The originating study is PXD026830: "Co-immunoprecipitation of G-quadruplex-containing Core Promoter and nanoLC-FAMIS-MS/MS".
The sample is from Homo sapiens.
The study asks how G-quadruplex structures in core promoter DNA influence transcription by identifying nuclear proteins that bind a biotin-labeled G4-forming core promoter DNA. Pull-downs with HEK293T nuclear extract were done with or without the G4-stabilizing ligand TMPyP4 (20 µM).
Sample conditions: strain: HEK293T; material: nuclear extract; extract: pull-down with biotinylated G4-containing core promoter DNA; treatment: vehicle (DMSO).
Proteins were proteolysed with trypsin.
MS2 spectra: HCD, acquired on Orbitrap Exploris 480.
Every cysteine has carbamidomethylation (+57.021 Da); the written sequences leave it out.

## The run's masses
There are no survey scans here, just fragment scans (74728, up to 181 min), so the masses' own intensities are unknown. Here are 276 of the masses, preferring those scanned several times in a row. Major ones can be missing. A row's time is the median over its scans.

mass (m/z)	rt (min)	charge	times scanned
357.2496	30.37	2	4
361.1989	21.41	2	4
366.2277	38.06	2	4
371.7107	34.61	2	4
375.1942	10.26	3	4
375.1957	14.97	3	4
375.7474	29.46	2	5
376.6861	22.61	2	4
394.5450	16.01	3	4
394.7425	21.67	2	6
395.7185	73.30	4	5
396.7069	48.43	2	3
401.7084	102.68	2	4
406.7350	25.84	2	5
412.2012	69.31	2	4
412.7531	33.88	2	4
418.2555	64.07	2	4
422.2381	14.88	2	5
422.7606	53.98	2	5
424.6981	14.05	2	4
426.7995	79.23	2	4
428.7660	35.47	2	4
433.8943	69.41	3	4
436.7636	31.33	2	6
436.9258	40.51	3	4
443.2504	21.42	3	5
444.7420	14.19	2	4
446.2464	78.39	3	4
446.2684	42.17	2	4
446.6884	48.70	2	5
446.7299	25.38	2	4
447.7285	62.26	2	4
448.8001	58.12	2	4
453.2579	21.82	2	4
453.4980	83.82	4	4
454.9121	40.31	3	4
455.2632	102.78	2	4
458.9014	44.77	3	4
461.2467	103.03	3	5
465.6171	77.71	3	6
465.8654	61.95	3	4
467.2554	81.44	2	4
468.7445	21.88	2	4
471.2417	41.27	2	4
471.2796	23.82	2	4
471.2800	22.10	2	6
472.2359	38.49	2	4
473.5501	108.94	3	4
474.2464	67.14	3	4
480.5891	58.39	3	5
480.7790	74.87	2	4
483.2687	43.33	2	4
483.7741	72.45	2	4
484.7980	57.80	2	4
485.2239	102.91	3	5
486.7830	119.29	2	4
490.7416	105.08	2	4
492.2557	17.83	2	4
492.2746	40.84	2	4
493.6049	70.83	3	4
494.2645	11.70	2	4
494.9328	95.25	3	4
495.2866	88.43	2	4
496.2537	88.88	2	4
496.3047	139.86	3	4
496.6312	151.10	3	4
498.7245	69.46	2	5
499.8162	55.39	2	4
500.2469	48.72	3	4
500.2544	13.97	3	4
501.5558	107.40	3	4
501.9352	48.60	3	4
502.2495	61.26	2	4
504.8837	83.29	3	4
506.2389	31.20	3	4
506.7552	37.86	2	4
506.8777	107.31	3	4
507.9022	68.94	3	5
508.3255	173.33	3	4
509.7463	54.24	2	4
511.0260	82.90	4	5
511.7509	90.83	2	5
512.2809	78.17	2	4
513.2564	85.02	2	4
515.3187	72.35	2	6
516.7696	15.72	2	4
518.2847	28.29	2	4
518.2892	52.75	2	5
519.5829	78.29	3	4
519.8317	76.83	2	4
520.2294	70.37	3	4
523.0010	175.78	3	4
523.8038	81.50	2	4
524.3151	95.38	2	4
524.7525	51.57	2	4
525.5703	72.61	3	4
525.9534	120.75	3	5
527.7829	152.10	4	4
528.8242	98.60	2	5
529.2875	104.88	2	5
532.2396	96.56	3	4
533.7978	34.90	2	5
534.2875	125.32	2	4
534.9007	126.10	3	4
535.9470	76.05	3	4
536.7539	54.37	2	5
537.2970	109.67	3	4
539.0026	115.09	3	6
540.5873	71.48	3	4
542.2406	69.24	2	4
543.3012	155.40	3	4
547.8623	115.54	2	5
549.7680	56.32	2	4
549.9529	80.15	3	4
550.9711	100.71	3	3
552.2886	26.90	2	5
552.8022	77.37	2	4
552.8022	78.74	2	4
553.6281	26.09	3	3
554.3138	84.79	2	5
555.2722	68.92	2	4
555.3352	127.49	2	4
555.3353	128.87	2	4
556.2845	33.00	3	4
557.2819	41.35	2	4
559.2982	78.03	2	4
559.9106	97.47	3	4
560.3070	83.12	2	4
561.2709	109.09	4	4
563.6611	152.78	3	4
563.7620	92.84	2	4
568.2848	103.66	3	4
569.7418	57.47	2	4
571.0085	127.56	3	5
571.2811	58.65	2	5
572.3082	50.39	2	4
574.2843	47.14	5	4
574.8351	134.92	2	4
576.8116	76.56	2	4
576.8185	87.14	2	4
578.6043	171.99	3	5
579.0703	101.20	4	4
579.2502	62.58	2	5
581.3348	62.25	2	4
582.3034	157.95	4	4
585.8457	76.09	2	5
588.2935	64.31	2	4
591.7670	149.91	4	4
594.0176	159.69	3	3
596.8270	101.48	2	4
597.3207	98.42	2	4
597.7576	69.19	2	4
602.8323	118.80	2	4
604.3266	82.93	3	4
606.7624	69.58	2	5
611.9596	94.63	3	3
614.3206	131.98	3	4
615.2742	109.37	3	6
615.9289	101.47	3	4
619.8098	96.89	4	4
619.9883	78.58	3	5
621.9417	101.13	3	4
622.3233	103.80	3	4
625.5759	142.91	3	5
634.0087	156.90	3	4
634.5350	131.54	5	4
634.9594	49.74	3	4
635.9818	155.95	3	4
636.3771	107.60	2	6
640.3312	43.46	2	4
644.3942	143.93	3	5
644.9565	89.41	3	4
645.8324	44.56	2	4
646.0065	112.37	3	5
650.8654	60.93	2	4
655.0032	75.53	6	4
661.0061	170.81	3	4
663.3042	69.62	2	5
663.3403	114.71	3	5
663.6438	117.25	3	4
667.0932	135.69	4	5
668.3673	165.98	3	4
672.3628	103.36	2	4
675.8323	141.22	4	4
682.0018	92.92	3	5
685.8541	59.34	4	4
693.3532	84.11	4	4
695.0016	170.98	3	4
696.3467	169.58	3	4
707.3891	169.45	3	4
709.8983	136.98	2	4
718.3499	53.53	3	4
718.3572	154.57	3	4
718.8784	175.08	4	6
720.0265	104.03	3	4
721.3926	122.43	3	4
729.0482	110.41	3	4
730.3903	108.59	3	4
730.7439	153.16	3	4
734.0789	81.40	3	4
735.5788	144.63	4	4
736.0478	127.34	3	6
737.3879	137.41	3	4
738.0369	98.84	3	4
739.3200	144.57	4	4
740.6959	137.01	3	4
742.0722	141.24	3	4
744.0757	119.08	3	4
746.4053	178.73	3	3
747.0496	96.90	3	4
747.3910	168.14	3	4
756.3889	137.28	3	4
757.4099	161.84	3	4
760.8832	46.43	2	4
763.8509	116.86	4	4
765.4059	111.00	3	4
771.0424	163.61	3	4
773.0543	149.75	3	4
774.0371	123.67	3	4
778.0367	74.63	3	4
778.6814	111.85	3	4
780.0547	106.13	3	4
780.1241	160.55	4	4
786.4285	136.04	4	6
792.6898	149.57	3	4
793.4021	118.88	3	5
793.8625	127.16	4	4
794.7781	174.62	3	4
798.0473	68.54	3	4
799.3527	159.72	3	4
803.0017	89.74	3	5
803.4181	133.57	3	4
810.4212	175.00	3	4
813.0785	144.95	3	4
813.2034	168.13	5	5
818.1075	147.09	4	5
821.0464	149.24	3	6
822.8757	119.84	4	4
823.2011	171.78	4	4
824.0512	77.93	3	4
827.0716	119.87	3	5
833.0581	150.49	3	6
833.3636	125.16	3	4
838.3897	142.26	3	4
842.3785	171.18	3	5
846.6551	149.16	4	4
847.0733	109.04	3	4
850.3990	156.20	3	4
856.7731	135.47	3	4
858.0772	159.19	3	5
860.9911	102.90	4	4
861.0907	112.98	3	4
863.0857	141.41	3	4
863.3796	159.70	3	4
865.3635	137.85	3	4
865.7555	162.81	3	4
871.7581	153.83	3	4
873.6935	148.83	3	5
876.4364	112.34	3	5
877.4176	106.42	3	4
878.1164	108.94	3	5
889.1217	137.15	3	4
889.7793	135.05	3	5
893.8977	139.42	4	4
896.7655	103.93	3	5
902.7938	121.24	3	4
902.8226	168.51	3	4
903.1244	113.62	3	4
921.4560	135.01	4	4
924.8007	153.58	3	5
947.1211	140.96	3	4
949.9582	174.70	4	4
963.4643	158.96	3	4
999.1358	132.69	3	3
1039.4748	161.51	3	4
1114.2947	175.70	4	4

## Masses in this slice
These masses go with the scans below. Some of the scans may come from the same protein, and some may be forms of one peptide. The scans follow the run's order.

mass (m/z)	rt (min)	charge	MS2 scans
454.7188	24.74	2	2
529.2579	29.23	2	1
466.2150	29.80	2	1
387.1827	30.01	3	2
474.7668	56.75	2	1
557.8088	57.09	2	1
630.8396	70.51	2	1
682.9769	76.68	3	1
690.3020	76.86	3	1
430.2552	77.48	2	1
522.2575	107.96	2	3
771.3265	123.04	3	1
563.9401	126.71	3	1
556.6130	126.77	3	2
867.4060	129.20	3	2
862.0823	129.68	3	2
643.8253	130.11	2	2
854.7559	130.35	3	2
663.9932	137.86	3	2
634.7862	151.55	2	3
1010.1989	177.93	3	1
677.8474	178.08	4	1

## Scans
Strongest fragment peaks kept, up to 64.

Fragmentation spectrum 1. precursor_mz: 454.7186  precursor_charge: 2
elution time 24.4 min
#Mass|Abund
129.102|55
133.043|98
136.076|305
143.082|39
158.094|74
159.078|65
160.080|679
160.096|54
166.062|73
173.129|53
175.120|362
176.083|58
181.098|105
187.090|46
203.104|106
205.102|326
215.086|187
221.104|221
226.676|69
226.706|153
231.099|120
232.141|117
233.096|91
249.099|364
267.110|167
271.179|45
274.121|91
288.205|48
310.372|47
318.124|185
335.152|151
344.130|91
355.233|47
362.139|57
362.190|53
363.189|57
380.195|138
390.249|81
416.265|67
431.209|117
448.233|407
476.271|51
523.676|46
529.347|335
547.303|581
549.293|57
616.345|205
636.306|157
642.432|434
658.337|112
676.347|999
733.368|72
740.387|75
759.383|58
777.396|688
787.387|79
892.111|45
Possible sequences:
1) MTEVLCR, 0.99
Explained peaks: 133.043 C(cam) immonium; 158.094 y(1)-NH3; 175.120 y(1); 203.104 TE-CO internal; 205.102 a(2); 215.086 b(2)-H2O; 231.099 TE internal; 233.096 b(2); 274.121 LC internal; 318.124 y(2)-NH3; 335.152 y(2); 344.130 b(3)-H2O; 362.139 b(3); 380.195 y(6)-H2O^2; 431.209 y(3)-NH3; 448.233 y(3); 547.303 y(4); 658.337 y(5)-H2O; 676.347 y(5); 759.383 y(6)-H2O; 777.396 y(6)

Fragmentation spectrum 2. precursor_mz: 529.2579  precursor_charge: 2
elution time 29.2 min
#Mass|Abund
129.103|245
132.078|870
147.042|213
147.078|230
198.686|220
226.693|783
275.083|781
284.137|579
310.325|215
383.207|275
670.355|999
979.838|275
Possible sequences:
1) NCISTVVHQ, 0.99
Explained peaks: 147.078 y(1); 275.083 b(2); 284.137 y(2); 383.207 y(3); 670.355 y(6)

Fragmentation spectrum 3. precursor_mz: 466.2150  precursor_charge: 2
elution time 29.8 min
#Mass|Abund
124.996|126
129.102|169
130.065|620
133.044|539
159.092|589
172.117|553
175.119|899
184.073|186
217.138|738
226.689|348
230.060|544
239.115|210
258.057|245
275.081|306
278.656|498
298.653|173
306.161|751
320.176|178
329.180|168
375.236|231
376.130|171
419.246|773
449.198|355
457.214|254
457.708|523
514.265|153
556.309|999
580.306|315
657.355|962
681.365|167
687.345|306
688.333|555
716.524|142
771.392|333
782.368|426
Possible sequences:
1) CNTHLMR, 0.99
Explained peaks: 133.044 a(1); 175.119 y(1); 239.115 TH internal; 258.057 b(2)-NH3; 275.081 b(2); 278.656 y(4)^2; 306.161 y(2); 320.176 y(5)-H2O^2; 329.180 y(5)^2; 376.130 b(3); 419.246 y(3); 457.214 p-H2O^2; 457.708 p-NH3^2; 556.309 y(4); 657.355 y(5); 771.392 y(6)

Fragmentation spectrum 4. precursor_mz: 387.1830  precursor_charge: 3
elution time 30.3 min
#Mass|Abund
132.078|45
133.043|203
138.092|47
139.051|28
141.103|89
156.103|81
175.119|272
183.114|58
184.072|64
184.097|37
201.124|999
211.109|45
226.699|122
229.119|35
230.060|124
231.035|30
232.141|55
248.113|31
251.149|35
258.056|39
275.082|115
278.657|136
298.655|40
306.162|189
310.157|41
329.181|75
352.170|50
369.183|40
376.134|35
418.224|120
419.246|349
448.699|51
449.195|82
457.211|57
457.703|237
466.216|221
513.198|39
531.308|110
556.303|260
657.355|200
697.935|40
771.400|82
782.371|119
Relative to scan 3, the neutral mass is about 228.11 Da heavier. Recurring here: that scan's y(1), y(2), y(3), y(4), y(4)^2, y(5), y(5)^2 and y(6).
Possible sequences:
1) DLCNTHLMR, 0.99
Explained peaks: 133.043 C(cam) immonium; 175.119 y(1); 201.124 a(2); 211.109 b(2)-H2O; 229.119 b(2); 275.082 CN internal; 278.657 y(4)^2; 306.162 y(2); 329.181 y(5)^2; 376.134 CNT internal; 419.246 y(3); 457.211 y(7)-H2O^2; 457.703 y(7)-NH3^2; 466.216 y(7)^2; 556.303 y(4); 657.355 y(5); 771.400 y(6)

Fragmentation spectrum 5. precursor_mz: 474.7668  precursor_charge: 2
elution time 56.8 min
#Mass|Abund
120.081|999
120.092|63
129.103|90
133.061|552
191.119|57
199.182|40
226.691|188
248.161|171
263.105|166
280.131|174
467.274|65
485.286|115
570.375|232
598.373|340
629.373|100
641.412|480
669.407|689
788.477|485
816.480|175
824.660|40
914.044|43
Possible sequences:
1) RLGASLAFN, 0.99
Explained peaks: 120.081 F immonium; 133.061 y(1); 191.119 b(4)-NH3^2; 263.105 y(2)-NH3; 280.131 y(2); 467.274 b(5)-H2O; 485.286 b(5); 570.375 a(6); 598.373 b(6); 641.412 a(7); 669.407 b(7); 816.480 b(8)

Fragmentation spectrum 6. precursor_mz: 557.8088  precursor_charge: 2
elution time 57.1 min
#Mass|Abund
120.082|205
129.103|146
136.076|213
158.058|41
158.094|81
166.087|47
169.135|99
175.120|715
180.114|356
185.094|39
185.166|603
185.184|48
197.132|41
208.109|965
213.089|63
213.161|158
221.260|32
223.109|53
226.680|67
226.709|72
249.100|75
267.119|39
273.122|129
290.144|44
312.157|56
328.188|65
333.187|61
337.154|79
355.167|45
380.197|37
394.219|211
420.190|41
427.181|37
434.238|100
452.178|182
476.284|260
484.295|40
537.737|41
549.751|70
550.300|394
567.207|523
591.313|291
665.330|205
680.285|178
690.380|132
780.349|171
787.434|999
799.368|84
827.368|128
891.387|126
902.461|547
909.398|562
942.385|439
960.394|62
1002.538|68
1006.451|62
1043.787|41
Possible sequences:
1) IVDPVDSTLR, 0.99
Explained peaks: 158.094 y(1)-NH3; 175.120 y(1); 185.166 a(2); 213.161 b(2); 312.157 VDP internal; 328.188 b(3); 394.219 y(7)^2; 427.181 DPVD internal; 476.284 y(4); 591.313 y(5); 690.380 y(6); 787.434 y(7); 902.461 y(8)

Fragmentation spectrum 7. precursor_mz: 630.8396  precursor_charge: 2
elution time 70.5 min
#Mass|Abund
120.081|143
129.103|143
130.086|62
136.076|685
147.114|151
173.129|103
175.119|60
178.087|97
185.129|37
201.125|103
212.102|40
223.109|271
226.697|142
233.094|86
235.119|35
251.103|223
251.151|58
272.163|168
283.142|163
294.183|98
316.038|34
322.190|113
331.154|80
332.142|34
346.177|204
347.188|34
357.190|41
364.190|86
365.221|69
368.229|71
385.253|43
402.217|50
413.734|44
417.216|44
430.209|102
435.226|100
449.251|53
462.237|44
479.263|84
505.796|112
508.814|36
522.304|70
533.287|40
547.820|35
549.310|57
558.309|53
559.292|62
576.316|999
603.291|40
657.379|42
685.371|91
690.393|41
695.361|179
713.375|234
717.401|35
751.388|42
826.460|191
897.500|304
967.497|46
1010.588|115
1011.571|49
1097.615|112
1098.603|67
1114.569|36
Possible sequences:
1) YSLALHPNAFK, 0.99
Explained peaks: 120.081 F immonium; 129.103 y(1)-H2O; 130.086 y(1)-NH3; 136.076 Y immonium; 147.114 y(1); 173.129 SL-CO internal; 185.129 LA internal; 201.125 SL internal; 212.102 PN internal; 223.109 a(2); 233.094 b(2)-H2O; 235.119 HP internal; 251.103 b(2); 251.151 LH internal; 272.163 SLA internal; 283.142 PNA internal; 294.183 y(2); 322.190 ALH internal; 346.177 b(3)-H2O; 357.190 y(6)^2; 364.190 b(3); 365.221 y(3); 413.734 y(7)^2; 417.216 b(4)-H2O; 430.209 PNAF internal; 435.226 b(4); 449.251 y(8)^2; 462.237 y(4)-NH3; 479.263 y(4); 505.796 y(9)^2; 549.310 y(10)^2; 559.292 y(5)-NH3; 576.316 y(5); 657.379 a(6); 685.371 b(6); 713.375 y(6); 826.460 y(7); 897.500 y(8); 967.497 b(9); 1010.588 y(9); 1097.615 y(10); 1114.569 b(10)

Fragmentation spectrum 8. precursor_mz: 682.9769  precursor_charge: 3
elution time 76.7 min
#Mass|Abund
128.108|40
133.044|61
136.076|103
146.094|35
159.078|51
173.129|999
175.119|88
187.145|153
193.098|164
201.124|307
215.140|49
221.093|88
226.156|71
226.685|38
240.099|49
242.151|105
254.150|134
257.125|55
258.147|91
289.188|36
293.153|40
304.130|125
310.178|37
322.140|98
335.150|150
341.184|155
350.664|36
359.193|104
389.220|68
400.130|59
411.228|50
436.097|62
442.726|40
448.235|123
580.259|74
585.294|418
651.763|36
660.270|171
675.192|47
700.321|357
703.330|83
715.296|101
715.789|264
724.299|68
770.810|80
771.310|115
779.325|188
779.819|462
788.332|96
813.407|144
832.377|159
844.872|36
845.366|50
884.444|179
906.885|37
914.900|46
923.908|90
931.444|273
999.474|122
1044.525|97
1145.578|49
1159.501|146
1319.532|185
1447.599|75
Possible sequences:
1) SLGTIQQCCDAIDHLCR, 0.99
Explained peaks: 133.044 C(cam) immonium; 159.078 GT internal; 173.129 a(2); 175.119 y(1); 187.145 TI-CO internal; 201.124 b(2); 215.140 TI internal; 242.151 IQ internal; 257.125 QQ internal; 258.147 b(3); 293.153 y(4)^2; 335.150 y(2); 341.184 b(4)-H2O; 350.664 y(5)^2; 359.193 b(4); 436.097 CCD internal; 442.726 y(7)^2; 448.235 y(3); 580.259 y(9)^2; 585.294 y(4); 651.763 y(10)-NH3^2; 660.270 y(10)^2; 700.321 y(5); 715.296 y(11)-H2O^2; 715.789 y(11)-NH3^2; 724.299 y(11)^2; 779.325 y(12)-H2O^2; 779.819 y(12)-NH3^2; 788.332 y(12)^2; 813.407 y(6); 844.872 y(13)^2; 845.366 y(13)^2 M+1; 884.444 y(7); 914.900 y(15)-H2O^2; 923.908 y(15)^2; 999.474 y(8); 1159.501 y(9); 1319.532 y(10); 1447.599 y(11)
Further peaks fit a co-eluting peptide: GYTLVEYETYK, 2+, precursor 683.33. Ions: 221.093 b(2); 310.178 y(2); 322.140 b(3); 411.228 y(3); 703.330 y(5); 832.377 y(6); 931.444 y(7); 1044.525 y(8); 1145.578 y(9)

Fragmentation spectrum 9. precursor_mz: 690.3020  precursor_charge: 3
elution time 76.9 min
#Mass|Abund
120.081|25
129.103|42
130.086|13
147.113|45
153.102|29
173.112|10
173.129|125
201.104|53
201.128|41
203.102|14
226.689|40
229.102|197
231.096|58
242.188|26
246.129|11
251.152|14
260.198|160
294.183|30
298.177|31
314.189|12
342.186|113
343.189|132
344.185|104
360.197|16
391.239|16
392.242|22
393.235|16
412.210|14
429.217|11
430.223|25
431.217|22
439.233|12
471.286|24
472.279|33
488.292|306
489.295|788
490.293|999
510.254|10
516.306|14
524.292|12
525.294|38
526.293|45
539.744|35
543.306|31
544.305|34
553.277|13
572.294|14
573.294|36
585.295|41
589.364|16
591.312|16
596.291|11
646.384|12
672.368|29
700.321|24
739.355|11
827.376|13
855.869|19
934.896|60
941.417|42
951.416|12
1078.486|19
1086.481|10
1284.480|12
Possible sequences:
1) SLGTIQQCCDAIDHLCR plus a sodium ion in place of a proton (+21.982 Da), site not determined, 0.40
Explained peaks: 173.129 a(2); 430.223 y(3)-H2O; 472.279 b(5); 585.295 y(4); 700.321 y(5); 855.869 y(13)^2; 934.896 y(15)^2

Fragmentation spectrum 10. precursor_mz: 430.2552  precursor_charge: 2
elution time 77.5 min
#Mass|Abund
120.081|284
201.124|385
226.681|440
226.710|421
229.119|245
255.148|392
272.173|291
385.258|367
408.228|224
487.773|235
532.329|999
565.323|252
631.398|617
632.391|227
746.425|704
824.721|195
Possible sequences:
1) LDVFLPR, 0.99
Explained peaks: 120.081 F immonium; 201.124 a(2); 229.119 b(2); 255.148 y(2)-NH3; 272.173 y(2); 385.258 y(3); 532.329 y(4); 631.398 y(5); 746.425 y(6)

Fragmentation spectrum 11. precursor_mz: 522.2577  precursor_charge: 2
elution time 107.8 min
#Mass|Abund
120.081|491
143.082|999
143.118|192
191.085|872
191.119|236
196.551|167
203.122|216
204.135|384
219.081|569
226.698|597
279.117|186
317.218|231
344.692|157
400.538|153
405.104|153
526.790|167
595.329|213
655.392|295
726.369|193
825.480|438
Possible sequences:
1) SMVMFMLGK, 0.99
Explained peaks: 120.081 F immonium; 191.085 a(2); 204.135 y(2); 219.081 b(2); 279.117 MF internal; 317.218 y(3); 595.329 y(5); 726.369 y(6)

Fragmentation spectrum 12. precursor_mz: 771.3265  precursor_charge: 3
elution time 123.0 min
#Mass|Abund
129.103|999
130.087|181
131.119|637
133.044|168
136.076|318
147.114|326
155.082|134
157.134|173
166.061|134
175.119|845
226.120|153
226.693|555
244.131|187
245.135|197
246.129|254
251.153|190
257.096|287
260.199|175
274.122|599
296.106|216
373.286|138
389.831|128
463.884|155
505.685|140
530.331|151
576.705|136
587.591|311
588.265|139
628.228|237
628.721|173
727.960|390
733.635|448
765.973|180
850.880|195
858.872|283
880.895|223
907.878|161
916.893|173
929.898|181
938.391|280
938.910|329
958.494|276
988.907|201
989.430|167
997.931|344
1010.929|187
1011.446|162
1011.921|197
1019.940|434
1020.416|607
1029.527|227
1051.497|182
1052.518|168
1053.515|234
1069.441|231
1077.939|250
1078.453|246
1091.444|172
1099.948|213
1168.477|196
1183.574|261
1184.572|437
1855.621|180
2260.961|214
Possible sequences:
1) LCYDAFTENMAGENQLLER with a calcium ion in place of two protons (+37.947 Da) (unlocalised), 0.40
Explained peaks: 133.044 C(cam) immonium; 136.076 Y immonium; 175.119 y(1); 246.129 a(2); 274.122 b(2); 530.331 y(4); 733.635 y(18)^3; 880.895 y(15)^2; 929.898 y(16)-NH3^2; 938.391 y(16)^2; 958.494 y(8); 1010.929 y(17)-H2O^2; 1019.940 y(17)^2; 1029.527 y(9); 1091.444 y(18)-NH3^2; 1099.948 y(18)^2

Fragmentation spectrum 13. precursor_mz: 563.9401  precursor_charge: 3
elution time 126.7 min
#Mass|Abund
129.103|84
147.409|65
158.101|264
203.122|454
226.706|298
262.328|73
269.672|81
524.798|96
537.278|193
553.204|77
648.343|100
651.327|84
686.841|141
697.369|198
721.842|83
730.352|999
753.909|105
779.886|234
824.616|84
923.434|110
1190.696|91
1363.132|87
Possible sequences:
1) MVSAVLNGMLDQSFR with a sodium ion in place of a proton (+21.982 Da); the site is not settled, 0.40
Explained peaks: 203.122 a(2); 537.278 y(4); 686.841 y(12)^2; 697.369 b(7)-H2O; 721.842 y(13)-NH3^2; 730.352 y(13)^2; 779.886 y(14)^2

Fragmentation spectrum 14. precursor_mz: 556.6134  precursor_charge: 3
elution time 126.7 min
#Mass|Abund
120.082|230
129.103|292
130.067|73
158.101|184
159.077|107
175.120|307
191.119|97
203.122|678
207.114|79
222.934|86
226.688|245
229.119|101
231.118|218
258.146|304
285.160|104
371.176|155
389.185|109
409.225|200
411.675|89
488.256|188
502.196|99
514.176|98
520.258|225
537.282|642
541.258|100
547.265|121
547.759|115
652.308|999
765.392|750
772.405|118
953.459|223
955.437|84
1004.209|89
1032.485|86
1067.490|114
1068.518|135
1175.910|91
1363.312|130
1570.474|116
Possible sequences:
1) MVSAVLNGMLDQSFR, 0.99
Explained peaks: 120.082 F immonium; 159.077 SA internal; 175.120 y(1); 203.122 a(2); 229.119 LD internal; 231.118 b(2); 258.146 VSA internal; 285.160 LNG internal; 371.176 b(4)-H2O; 389.185 b(4); 409.225 y(3); 488.256 b(5); 520.258 y(4)-NH3; 537.282 y(4); 652.308 y(5); 765.392 y(6); 772.405 b(8); 953.459 y(8); 1067.490 y(9)

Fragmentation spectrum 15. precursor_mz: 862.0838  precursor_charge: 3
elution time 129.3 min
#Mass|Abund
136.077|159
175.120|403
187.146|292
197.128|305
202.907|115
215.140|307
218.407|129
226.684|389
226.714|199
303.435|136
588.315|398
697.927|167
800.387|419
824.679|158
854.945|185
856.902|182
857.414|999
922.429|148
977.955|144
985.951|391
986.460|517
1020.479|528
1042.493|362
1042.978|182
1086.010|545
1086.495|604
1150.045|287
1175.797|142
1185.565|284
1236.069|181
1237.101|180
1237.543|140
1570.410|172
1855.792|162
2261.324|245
Possible sequences:
1) ITAQSIEELCAVNLYGPDAQVDR with a sodium ion in place of a proton (+21.982 Da) (unlocalised), 0.90
Explained peaks: 136.077 Y immonium; 175.120 y(1); 187.146 a(2); 197.128 b(2)-H2O; 215.140 b(2); 588.315 y(5); 800.387 y(7); 857.414 y(8); 985.951 y(17)^2; 986.460 y(17)^2 M+1; 1020.479 y(9); 1042.493 y(18)^2; 1086.010 y(19)^2; 1150.045 y(20)^2; 1185.565 y(21)^2; 1236.069 y(22)^2

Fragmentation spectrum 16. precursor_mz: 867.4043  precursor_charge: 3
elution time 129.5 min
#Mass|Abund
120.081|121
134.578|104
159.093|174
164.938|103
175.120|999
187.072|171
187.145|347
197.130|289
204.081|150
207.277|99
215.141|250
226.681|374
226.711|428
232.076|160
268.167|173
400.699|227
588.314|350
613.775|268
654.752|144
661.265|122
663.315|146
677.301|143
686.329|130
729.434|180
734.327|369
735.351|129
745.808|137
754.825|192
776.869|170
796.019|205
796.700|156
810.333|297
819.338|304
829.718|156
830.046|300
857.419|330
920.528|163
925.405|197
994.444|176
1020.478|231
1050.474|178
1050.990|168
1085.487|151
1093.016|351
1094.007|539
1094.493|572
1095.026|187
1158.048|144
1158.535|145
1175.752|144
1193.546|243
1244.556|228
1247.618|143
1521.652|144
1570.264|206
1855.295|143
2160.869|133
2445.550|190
Possible sequences:
1) ITAQSIEELCAVNLYGPDAQVDR and a calcium ion in place of two protons (+37.947 Da), position not fixed by the fragments, 0.40
Explained peaks: 175.120 y(1); 187.145 a(2); 197.130 b(2)-H2O; 215.141 b(2); 268.167 b(3)-H2O; 400.699 y(7)^2; 588.314 y(5); 686.329 y(6)-NH3; 829.718 y(22)^3; 830.046 y(22)^3 M+1; 857.419 y(8); 1020.478 y(9); 1050.474 y(18)^2; 1085.487 y(19)-NH3^2; 1094.007 y(19)^2; 1158.048 y(20)^2; 1193.546 y(21)^2; 1247.618 y(11)

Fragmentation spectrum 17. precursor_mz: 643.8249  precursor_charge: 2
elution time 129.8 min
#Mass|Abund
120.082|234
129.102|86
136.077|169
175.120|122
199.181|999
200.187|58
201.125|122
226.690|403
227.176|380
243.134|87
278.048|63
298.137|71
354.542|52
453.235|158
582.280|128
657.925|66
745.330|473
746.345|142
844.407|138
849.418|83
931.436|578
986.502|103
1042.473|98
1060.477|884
Possible sequences:
1) LLESVYEMFR, 0.99
Explained peaks: 120.082 F immonium; 136.077 Y immonium; 175.120 y(1); 199.181 a(2); 200.187 a(2) M+1; 227.176 b(2); 243.134 LE internal; 453.235 y(3); 582.280 y(4); 745.330 y(5); 844.407 y(6); 931.436 y(7); 1042.473 y(8)-H2O; 1060.477 y(8)

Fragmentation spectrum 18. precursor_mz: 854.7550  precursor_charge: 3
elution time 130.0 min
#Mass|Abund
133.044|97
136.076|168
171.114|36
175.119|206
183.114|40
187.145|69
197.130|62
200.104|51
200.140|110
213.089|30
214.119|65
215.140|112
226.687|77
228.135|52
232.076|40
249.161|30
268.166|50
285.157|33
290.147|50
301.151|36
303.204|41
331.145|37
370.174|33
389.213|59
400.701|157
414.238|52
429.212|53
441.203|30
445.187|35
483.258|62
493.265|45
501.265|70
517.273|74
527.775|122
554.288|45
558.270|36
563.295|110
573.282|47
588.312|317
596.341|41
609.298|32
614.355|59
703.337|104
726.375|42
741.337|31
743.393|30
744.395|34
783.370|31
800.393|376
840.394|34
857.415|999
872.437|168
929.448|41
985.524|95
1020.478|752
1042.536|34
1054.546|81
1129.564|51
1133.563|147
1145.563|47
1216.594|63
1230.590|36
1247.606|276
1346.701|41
Compared with scan 15, the neutral mass is about 21.99 Da lighter. The peaks in common include that scan's b(2), y(1), y(5), y(7), y(8) and y(9).
Possible sequences:
1) ITAQSIEELCAVNLYGPDAQVDR, 0.99
Explained peaks: 133.044 C(cam) immonium; 136.076 Y immonium; 171.114 AV internal; 175.119 y(1); 187.145 a(2); 197.130 b(2)-H2O; 200.104 AQ internal; 200.140 NL-CO internal; 213.089 PD internal; 214.119 VN internal; 215.140 b(2); 228.135 NL internal; 232.076 CA internal; 268.166 b(3)-H2O; 285.157 AVN internal; 290.147 y(2); 301.151 TAQ internal; 331.145 CAV internal; 389.213 y(3); 400.701 y(7)^2; 414.238 b(4); 429.212 y(8)^2; 445.187 CAVN internal; 483.258 b(5)-H2O; 501.265 b(5); 517.273 y(4); 588.312 y(5); 596.341 b(6)-H2O; 614.355 b(6); 703.337 y(6); 726.375 b(7)-NH3; 743.393 b(7); 783.370 y(7)-NH3; 800.393 y(7); 840.394 y(8)-NH3; 857.415 y(8); 872.437 b(8); 985.524 b(9); 1020.478 y(9); 1133.563 y(10); 1145.563 b(10); 1216.594 b(11); 1230.590 y(11)-NH3; 1247.606 y(11)

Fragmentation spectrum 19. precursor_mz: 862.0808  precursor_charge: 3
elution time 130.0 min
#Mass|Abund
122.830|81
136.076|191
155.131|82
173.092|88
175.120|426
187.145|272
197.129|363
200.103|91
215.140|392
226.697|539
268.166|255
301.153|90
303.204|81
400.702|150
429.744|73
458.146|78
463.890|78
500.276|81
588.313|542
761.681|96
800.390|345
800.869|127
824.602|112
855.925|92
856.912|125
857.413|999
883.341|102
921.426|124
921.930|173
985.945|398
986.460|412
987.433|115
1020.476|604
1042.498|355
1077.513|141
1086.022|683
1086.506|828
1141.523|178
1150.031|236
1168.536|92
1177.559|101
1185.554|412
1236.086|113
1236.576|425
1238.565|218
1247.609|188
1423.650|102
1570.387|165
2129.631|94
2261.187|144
Same precursor as scan 15. A modification may sit on another residue here, which would move the fragments between the two sites. Recurring here: that scan's y(8), y(9), y(17)^2, y(18)^2, y(19)^2, y(20)^2, y(21)^2 and y(22)^2.
Possible sequences:
1) ITAQSIEELCAVNLYGPDAQVDR, carrying a sodium ion in place of a proton (+21.982 Da) at an undetermined site, 0.90
Explained peaks: 136.076 Y immonium; 173.092 TA internal; 175.120 y(1); 187.145 a(2); 197.129 b(2)-H2O; 200.103 AQ internal; 215.140 b(2); 268.166 b(3)-H2O; 301.153 TAQ internal; 400.702 y(7)^2; 588.313 y(5); 800.390 y(7); 857.413 y(8); 921.426 y(16)^2; 921.930 y(16)^2 M+1; 985.945 y(17)^2; 1020.476 y(9); 1042.498 y(18)^2; 1077.513 y(19)-NH3^2; 1086.022 y(19)^2; 1141.523 y(20)-NH3^2; 1150.031 y(20)^2; 1185.554 y(21)^2; 1236.086 y(22)^2; 1238.565 b(11); 1247.609 y(11)

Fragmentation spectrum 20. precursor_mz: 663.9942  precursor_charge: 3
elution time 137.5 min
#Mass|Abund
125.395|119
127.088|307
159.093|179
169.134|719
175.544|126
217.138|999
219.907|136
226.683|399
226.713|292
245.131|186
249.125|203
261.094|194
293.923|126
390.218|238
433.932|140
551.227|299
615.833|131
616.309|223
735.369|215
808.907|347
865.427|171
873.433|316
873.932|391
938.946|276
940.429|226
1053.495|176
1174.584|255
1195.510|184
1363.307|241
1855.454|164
Possible sequences:
1) IMEFTTTLLNTSPEGWK with a sodium ion in place of a proton (+21.982 Da); the site is not settled, 0.40
Explained peaks: 159.093 W immonium; 217.138 a(2); 245.131 b(2); 390.218 y(3); 735.369 y(13)^2; 808.907 y(14)^2; 873.433 y(15)^2; 873.932 y(15)^2 M+1; 938.946 y(16)^2; 940.429 y(8); 1053.495 y(9)

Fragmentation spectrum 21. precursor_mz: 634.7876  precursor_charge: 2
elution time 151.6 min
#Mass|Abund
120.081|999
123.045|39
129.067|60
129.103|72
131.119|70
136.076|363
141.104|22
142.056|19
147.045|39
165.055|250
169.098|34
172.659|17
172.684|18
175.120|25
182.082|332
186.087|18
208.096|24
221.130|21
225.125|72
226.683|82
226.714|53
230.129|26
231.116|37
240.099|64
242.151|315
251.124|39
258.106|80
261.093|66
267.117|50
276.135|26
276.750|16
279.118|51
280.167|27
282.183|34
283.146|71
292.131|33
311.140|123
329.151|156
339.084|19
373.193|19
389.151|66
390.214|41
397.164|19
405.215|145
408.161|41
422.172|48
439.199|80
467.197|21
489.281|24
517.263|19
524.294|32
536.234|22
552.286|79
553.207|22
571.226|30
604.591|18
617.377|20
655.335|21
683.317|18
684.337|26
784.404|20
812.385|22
Possible sequences:
1) LQYFMEQFY, 0.99
Explained peaks: 120.081 F immonium; 136.076 Y immonium; 182.082 y(1); 225.125 b(2)-NH3; 242.151 b(2); 251.124 FM-CO internal; 261.093 ME internal; 276.135 QF internal; 279.118 FM internal; 292.131 QY internal; 311.140 y(2)-H2O; 329.151 y(2); 389.151 MEQ internal; 405.215 b(3); 408.161 FME internal; 439.199 y(3)-H2O; 552.286 b(4); 571.226 YFME internal

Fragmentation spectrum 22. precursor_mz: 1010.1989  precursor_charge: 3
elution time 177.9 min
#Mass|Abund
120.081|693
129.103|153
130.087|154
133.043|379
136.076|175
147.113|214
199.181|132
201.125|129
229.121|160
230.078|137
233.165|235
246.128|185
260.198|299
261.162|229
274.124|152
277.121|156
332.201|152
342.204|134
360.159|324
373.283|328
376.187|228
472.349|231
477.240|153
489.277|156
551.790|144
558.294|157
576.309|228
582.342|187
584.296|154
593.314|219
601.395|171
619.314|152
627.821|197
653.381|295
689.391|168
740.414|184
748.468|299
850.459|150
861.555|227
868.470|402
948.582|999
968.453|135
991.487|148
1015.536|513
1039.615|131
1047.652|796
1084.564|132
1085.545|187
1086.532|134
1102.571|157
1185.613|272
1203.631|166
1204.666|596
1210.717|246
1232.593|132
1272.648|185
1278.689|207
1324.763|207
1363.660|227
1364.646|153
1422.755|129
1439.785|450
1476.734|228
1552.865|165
Possible sequences:
1) LFALHASQFSTCLLDNYVSLFEVLLK, 0.99
Explained peaks: 120.081 F immonium; 129.103 y(1)-H2O; 130.087 y(1)-NH3; 133.043 C(cam) immonium; 136.076 Y immonium; 147.113 y(1); 201.125 SL internal; 229.121 LD internal; 230.078 DN internal; 233.165 a(2); 246.128 CL-CO internal; 260.198 y(2); 261.162 b(2); 274.124 CL internal; 277.121 FE internal; 332.201 b(3); 342.204 LLD internal; 373.283 y(3); 376.187 FEV internal; 472.349 y(4); 477.240 SLFE internal; 489.277 LFEV internal; 551.790 b(10)^2; 582.342 b(5); 593.314 b(11)-H2O^2; 601.395 y(5); 653.381 b(6); 740.414 b(7); 748.468 y(6); 850.459 b(8)-H2O; 861.555 y(7); 868.470 b(8); 948.582 y(8); 991.487 b(17)^2; 1015.536 b(9); 1047.652 y(9); 1084.564 b(10)-H2O; 1085.545 b(10)-NH3; 1102.571 b(10); 1185.613 b(11)-H2O; 1203.631 b(11); 1210.717 y(10); 1324.763 y(11); 1363.660 b(12); 1422.755 y(12)-NH3; 1439.785 y(12); 1476.734 b(13); 1552.865 y(13)

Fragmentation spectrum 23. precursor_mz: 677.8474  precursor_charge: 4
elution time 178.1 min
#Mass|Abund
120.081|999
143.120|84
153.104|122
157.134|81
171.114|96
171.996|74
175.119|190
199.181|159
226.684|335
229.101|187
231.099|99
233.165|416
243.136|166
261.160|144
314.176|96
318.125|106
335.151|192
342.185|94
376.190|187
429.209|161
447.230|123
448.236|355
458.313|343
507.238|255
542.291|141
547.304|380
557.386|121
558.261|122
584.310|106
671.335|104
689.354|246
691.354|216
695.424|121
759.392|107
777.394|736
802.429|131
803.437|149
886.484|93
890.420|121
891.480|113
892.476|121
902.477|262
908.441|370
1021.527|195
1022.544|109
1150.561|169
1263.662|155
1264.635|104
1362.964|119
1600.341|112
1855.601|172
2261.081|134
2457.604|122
Relative to scan 1, the neutral mass is about 1799.94 Da heavier. Shared peaks include scan 1's y(1), y(2), y(3), y(4) and y(6).
Possible sequences:
1) FLDALELSQSPMLLELMTEVLCR, 0.99
Explained peaks: 120.081 F immonium; 175.119 y(1); 229.101 PM internal; 231.099 TE internal; 233.165 a(2); 243.136 LE internal; 261.160 b(2); 318.125 y(2)-NH3; 335.151 y(2); 342.185 PML internal; 376.190 b(3); 429.209 b(4)-H2O; 447.230 b(4); 448.236 y(3); 542.291 b(5)-H2O; 547.304 y(4); 584.310 PMLLE internal; 671.335 b(6)-H2O; 689.354 b(6); 759.392 y(6)-H2O; 777.394 y(6); 802.429 b(7); 890.420 y(7)-H2O; 908.441 y(7); 1021.527 y(8); 1150.561 y(9); 1263.662 y(10)

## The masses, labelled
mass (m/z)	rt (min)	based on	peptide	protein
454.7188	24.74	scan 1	MTEVLCR	PRKDC
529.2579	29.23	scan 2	NCISTVVHQ	PRKDC
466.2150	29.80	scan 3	CNTHLMR	PRKDC
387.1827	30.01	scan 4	DLCNTHLMR	PRKDC
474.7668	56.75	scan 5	RLGASLAFN	PRKDC
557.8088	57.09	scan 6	IVDPVDSTLR	PRKDC
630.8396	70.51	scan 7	YSLALHPNAFK	PRKDC
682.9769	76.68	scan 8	SLGTIQQCCDAIDHLCR	PRKDC
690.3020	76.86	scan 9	SLGTIQQCCDAIDHLCR + a sodium ion in place of a proton (+21.982 Da) (site open) (only a guess)	PRKDC, if the peptide is right
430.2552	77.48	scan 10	LDVFLPR	PRKDC
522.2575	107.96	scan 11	SMVMFMLGK	PRKDC
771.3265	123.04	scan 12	LCYDAFTENMAGENQLLER plus a calcium ion in place of two protons (+37.947 Da), site not determined (only a guess)	PRKDC, if the peptide is right
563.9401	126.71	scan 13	MVSAVLNGMLDQSFR with a sodium ion in place of a proton (+21.982 Da) (unlocalised) (only a guess)	PRKDC, if the peptide is right
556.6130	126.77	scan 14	MVSAVLNGMLDQSFR	PRKDC
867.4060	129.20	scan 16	ITAQSIEELCAVNLYGPDAQVDR, carrying a calcium ion in place of two protons (+37.947 Da) at an undetermined site (only a guess)	PRKDC, if the peptide is right
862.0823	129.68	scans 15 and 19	ITAQSIEELCAVNLYGPDAQVDR and a sodium ion in place of a proton (+21.982 Da), position not fixed by the fragments	PRKDC
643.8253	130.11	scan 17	LLESVYEMFR	PRKDC
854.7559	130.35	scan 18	ITAQSIEELCAVNLYGPDAQVDR	PRKDC
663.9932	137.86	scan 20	IMEFTTTLLNTSPEGWK and a sodium ion in place of a proton (+21.982 Da), position not fixed by the fragments (only a guess)	PRKDC, if the peptide is right
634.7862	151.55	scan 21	LQYFMEQFY	PRKDC
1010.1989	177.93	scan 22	LFALHASQFSTCLLDNYVSLFEVLLK	PRKDC
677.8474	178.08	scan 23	FLDALELSQSPMLLELMTEVLCR	PRKDC

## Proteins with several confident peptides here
- Scans 1, 2, 3, 4, 5, 6, 7, 8, 10, 11, 14, 15, 17, 18, 19, 21, 22 and 23: 16 peptides of DNA-dependent protein kinase catalytic subunit (PRKDC, P78527). These scans cover residues 274-299, 338-346, 477-485, 907-913, 936-944, 1017-1026, 1064-1083, 1120-1136, 1362-1370, 1423-1445, 1592-1606, 1746-1768 and 1797-1806 of its 4128 residues. Scans 9, 12, 13, 16 and 20 may belong here too.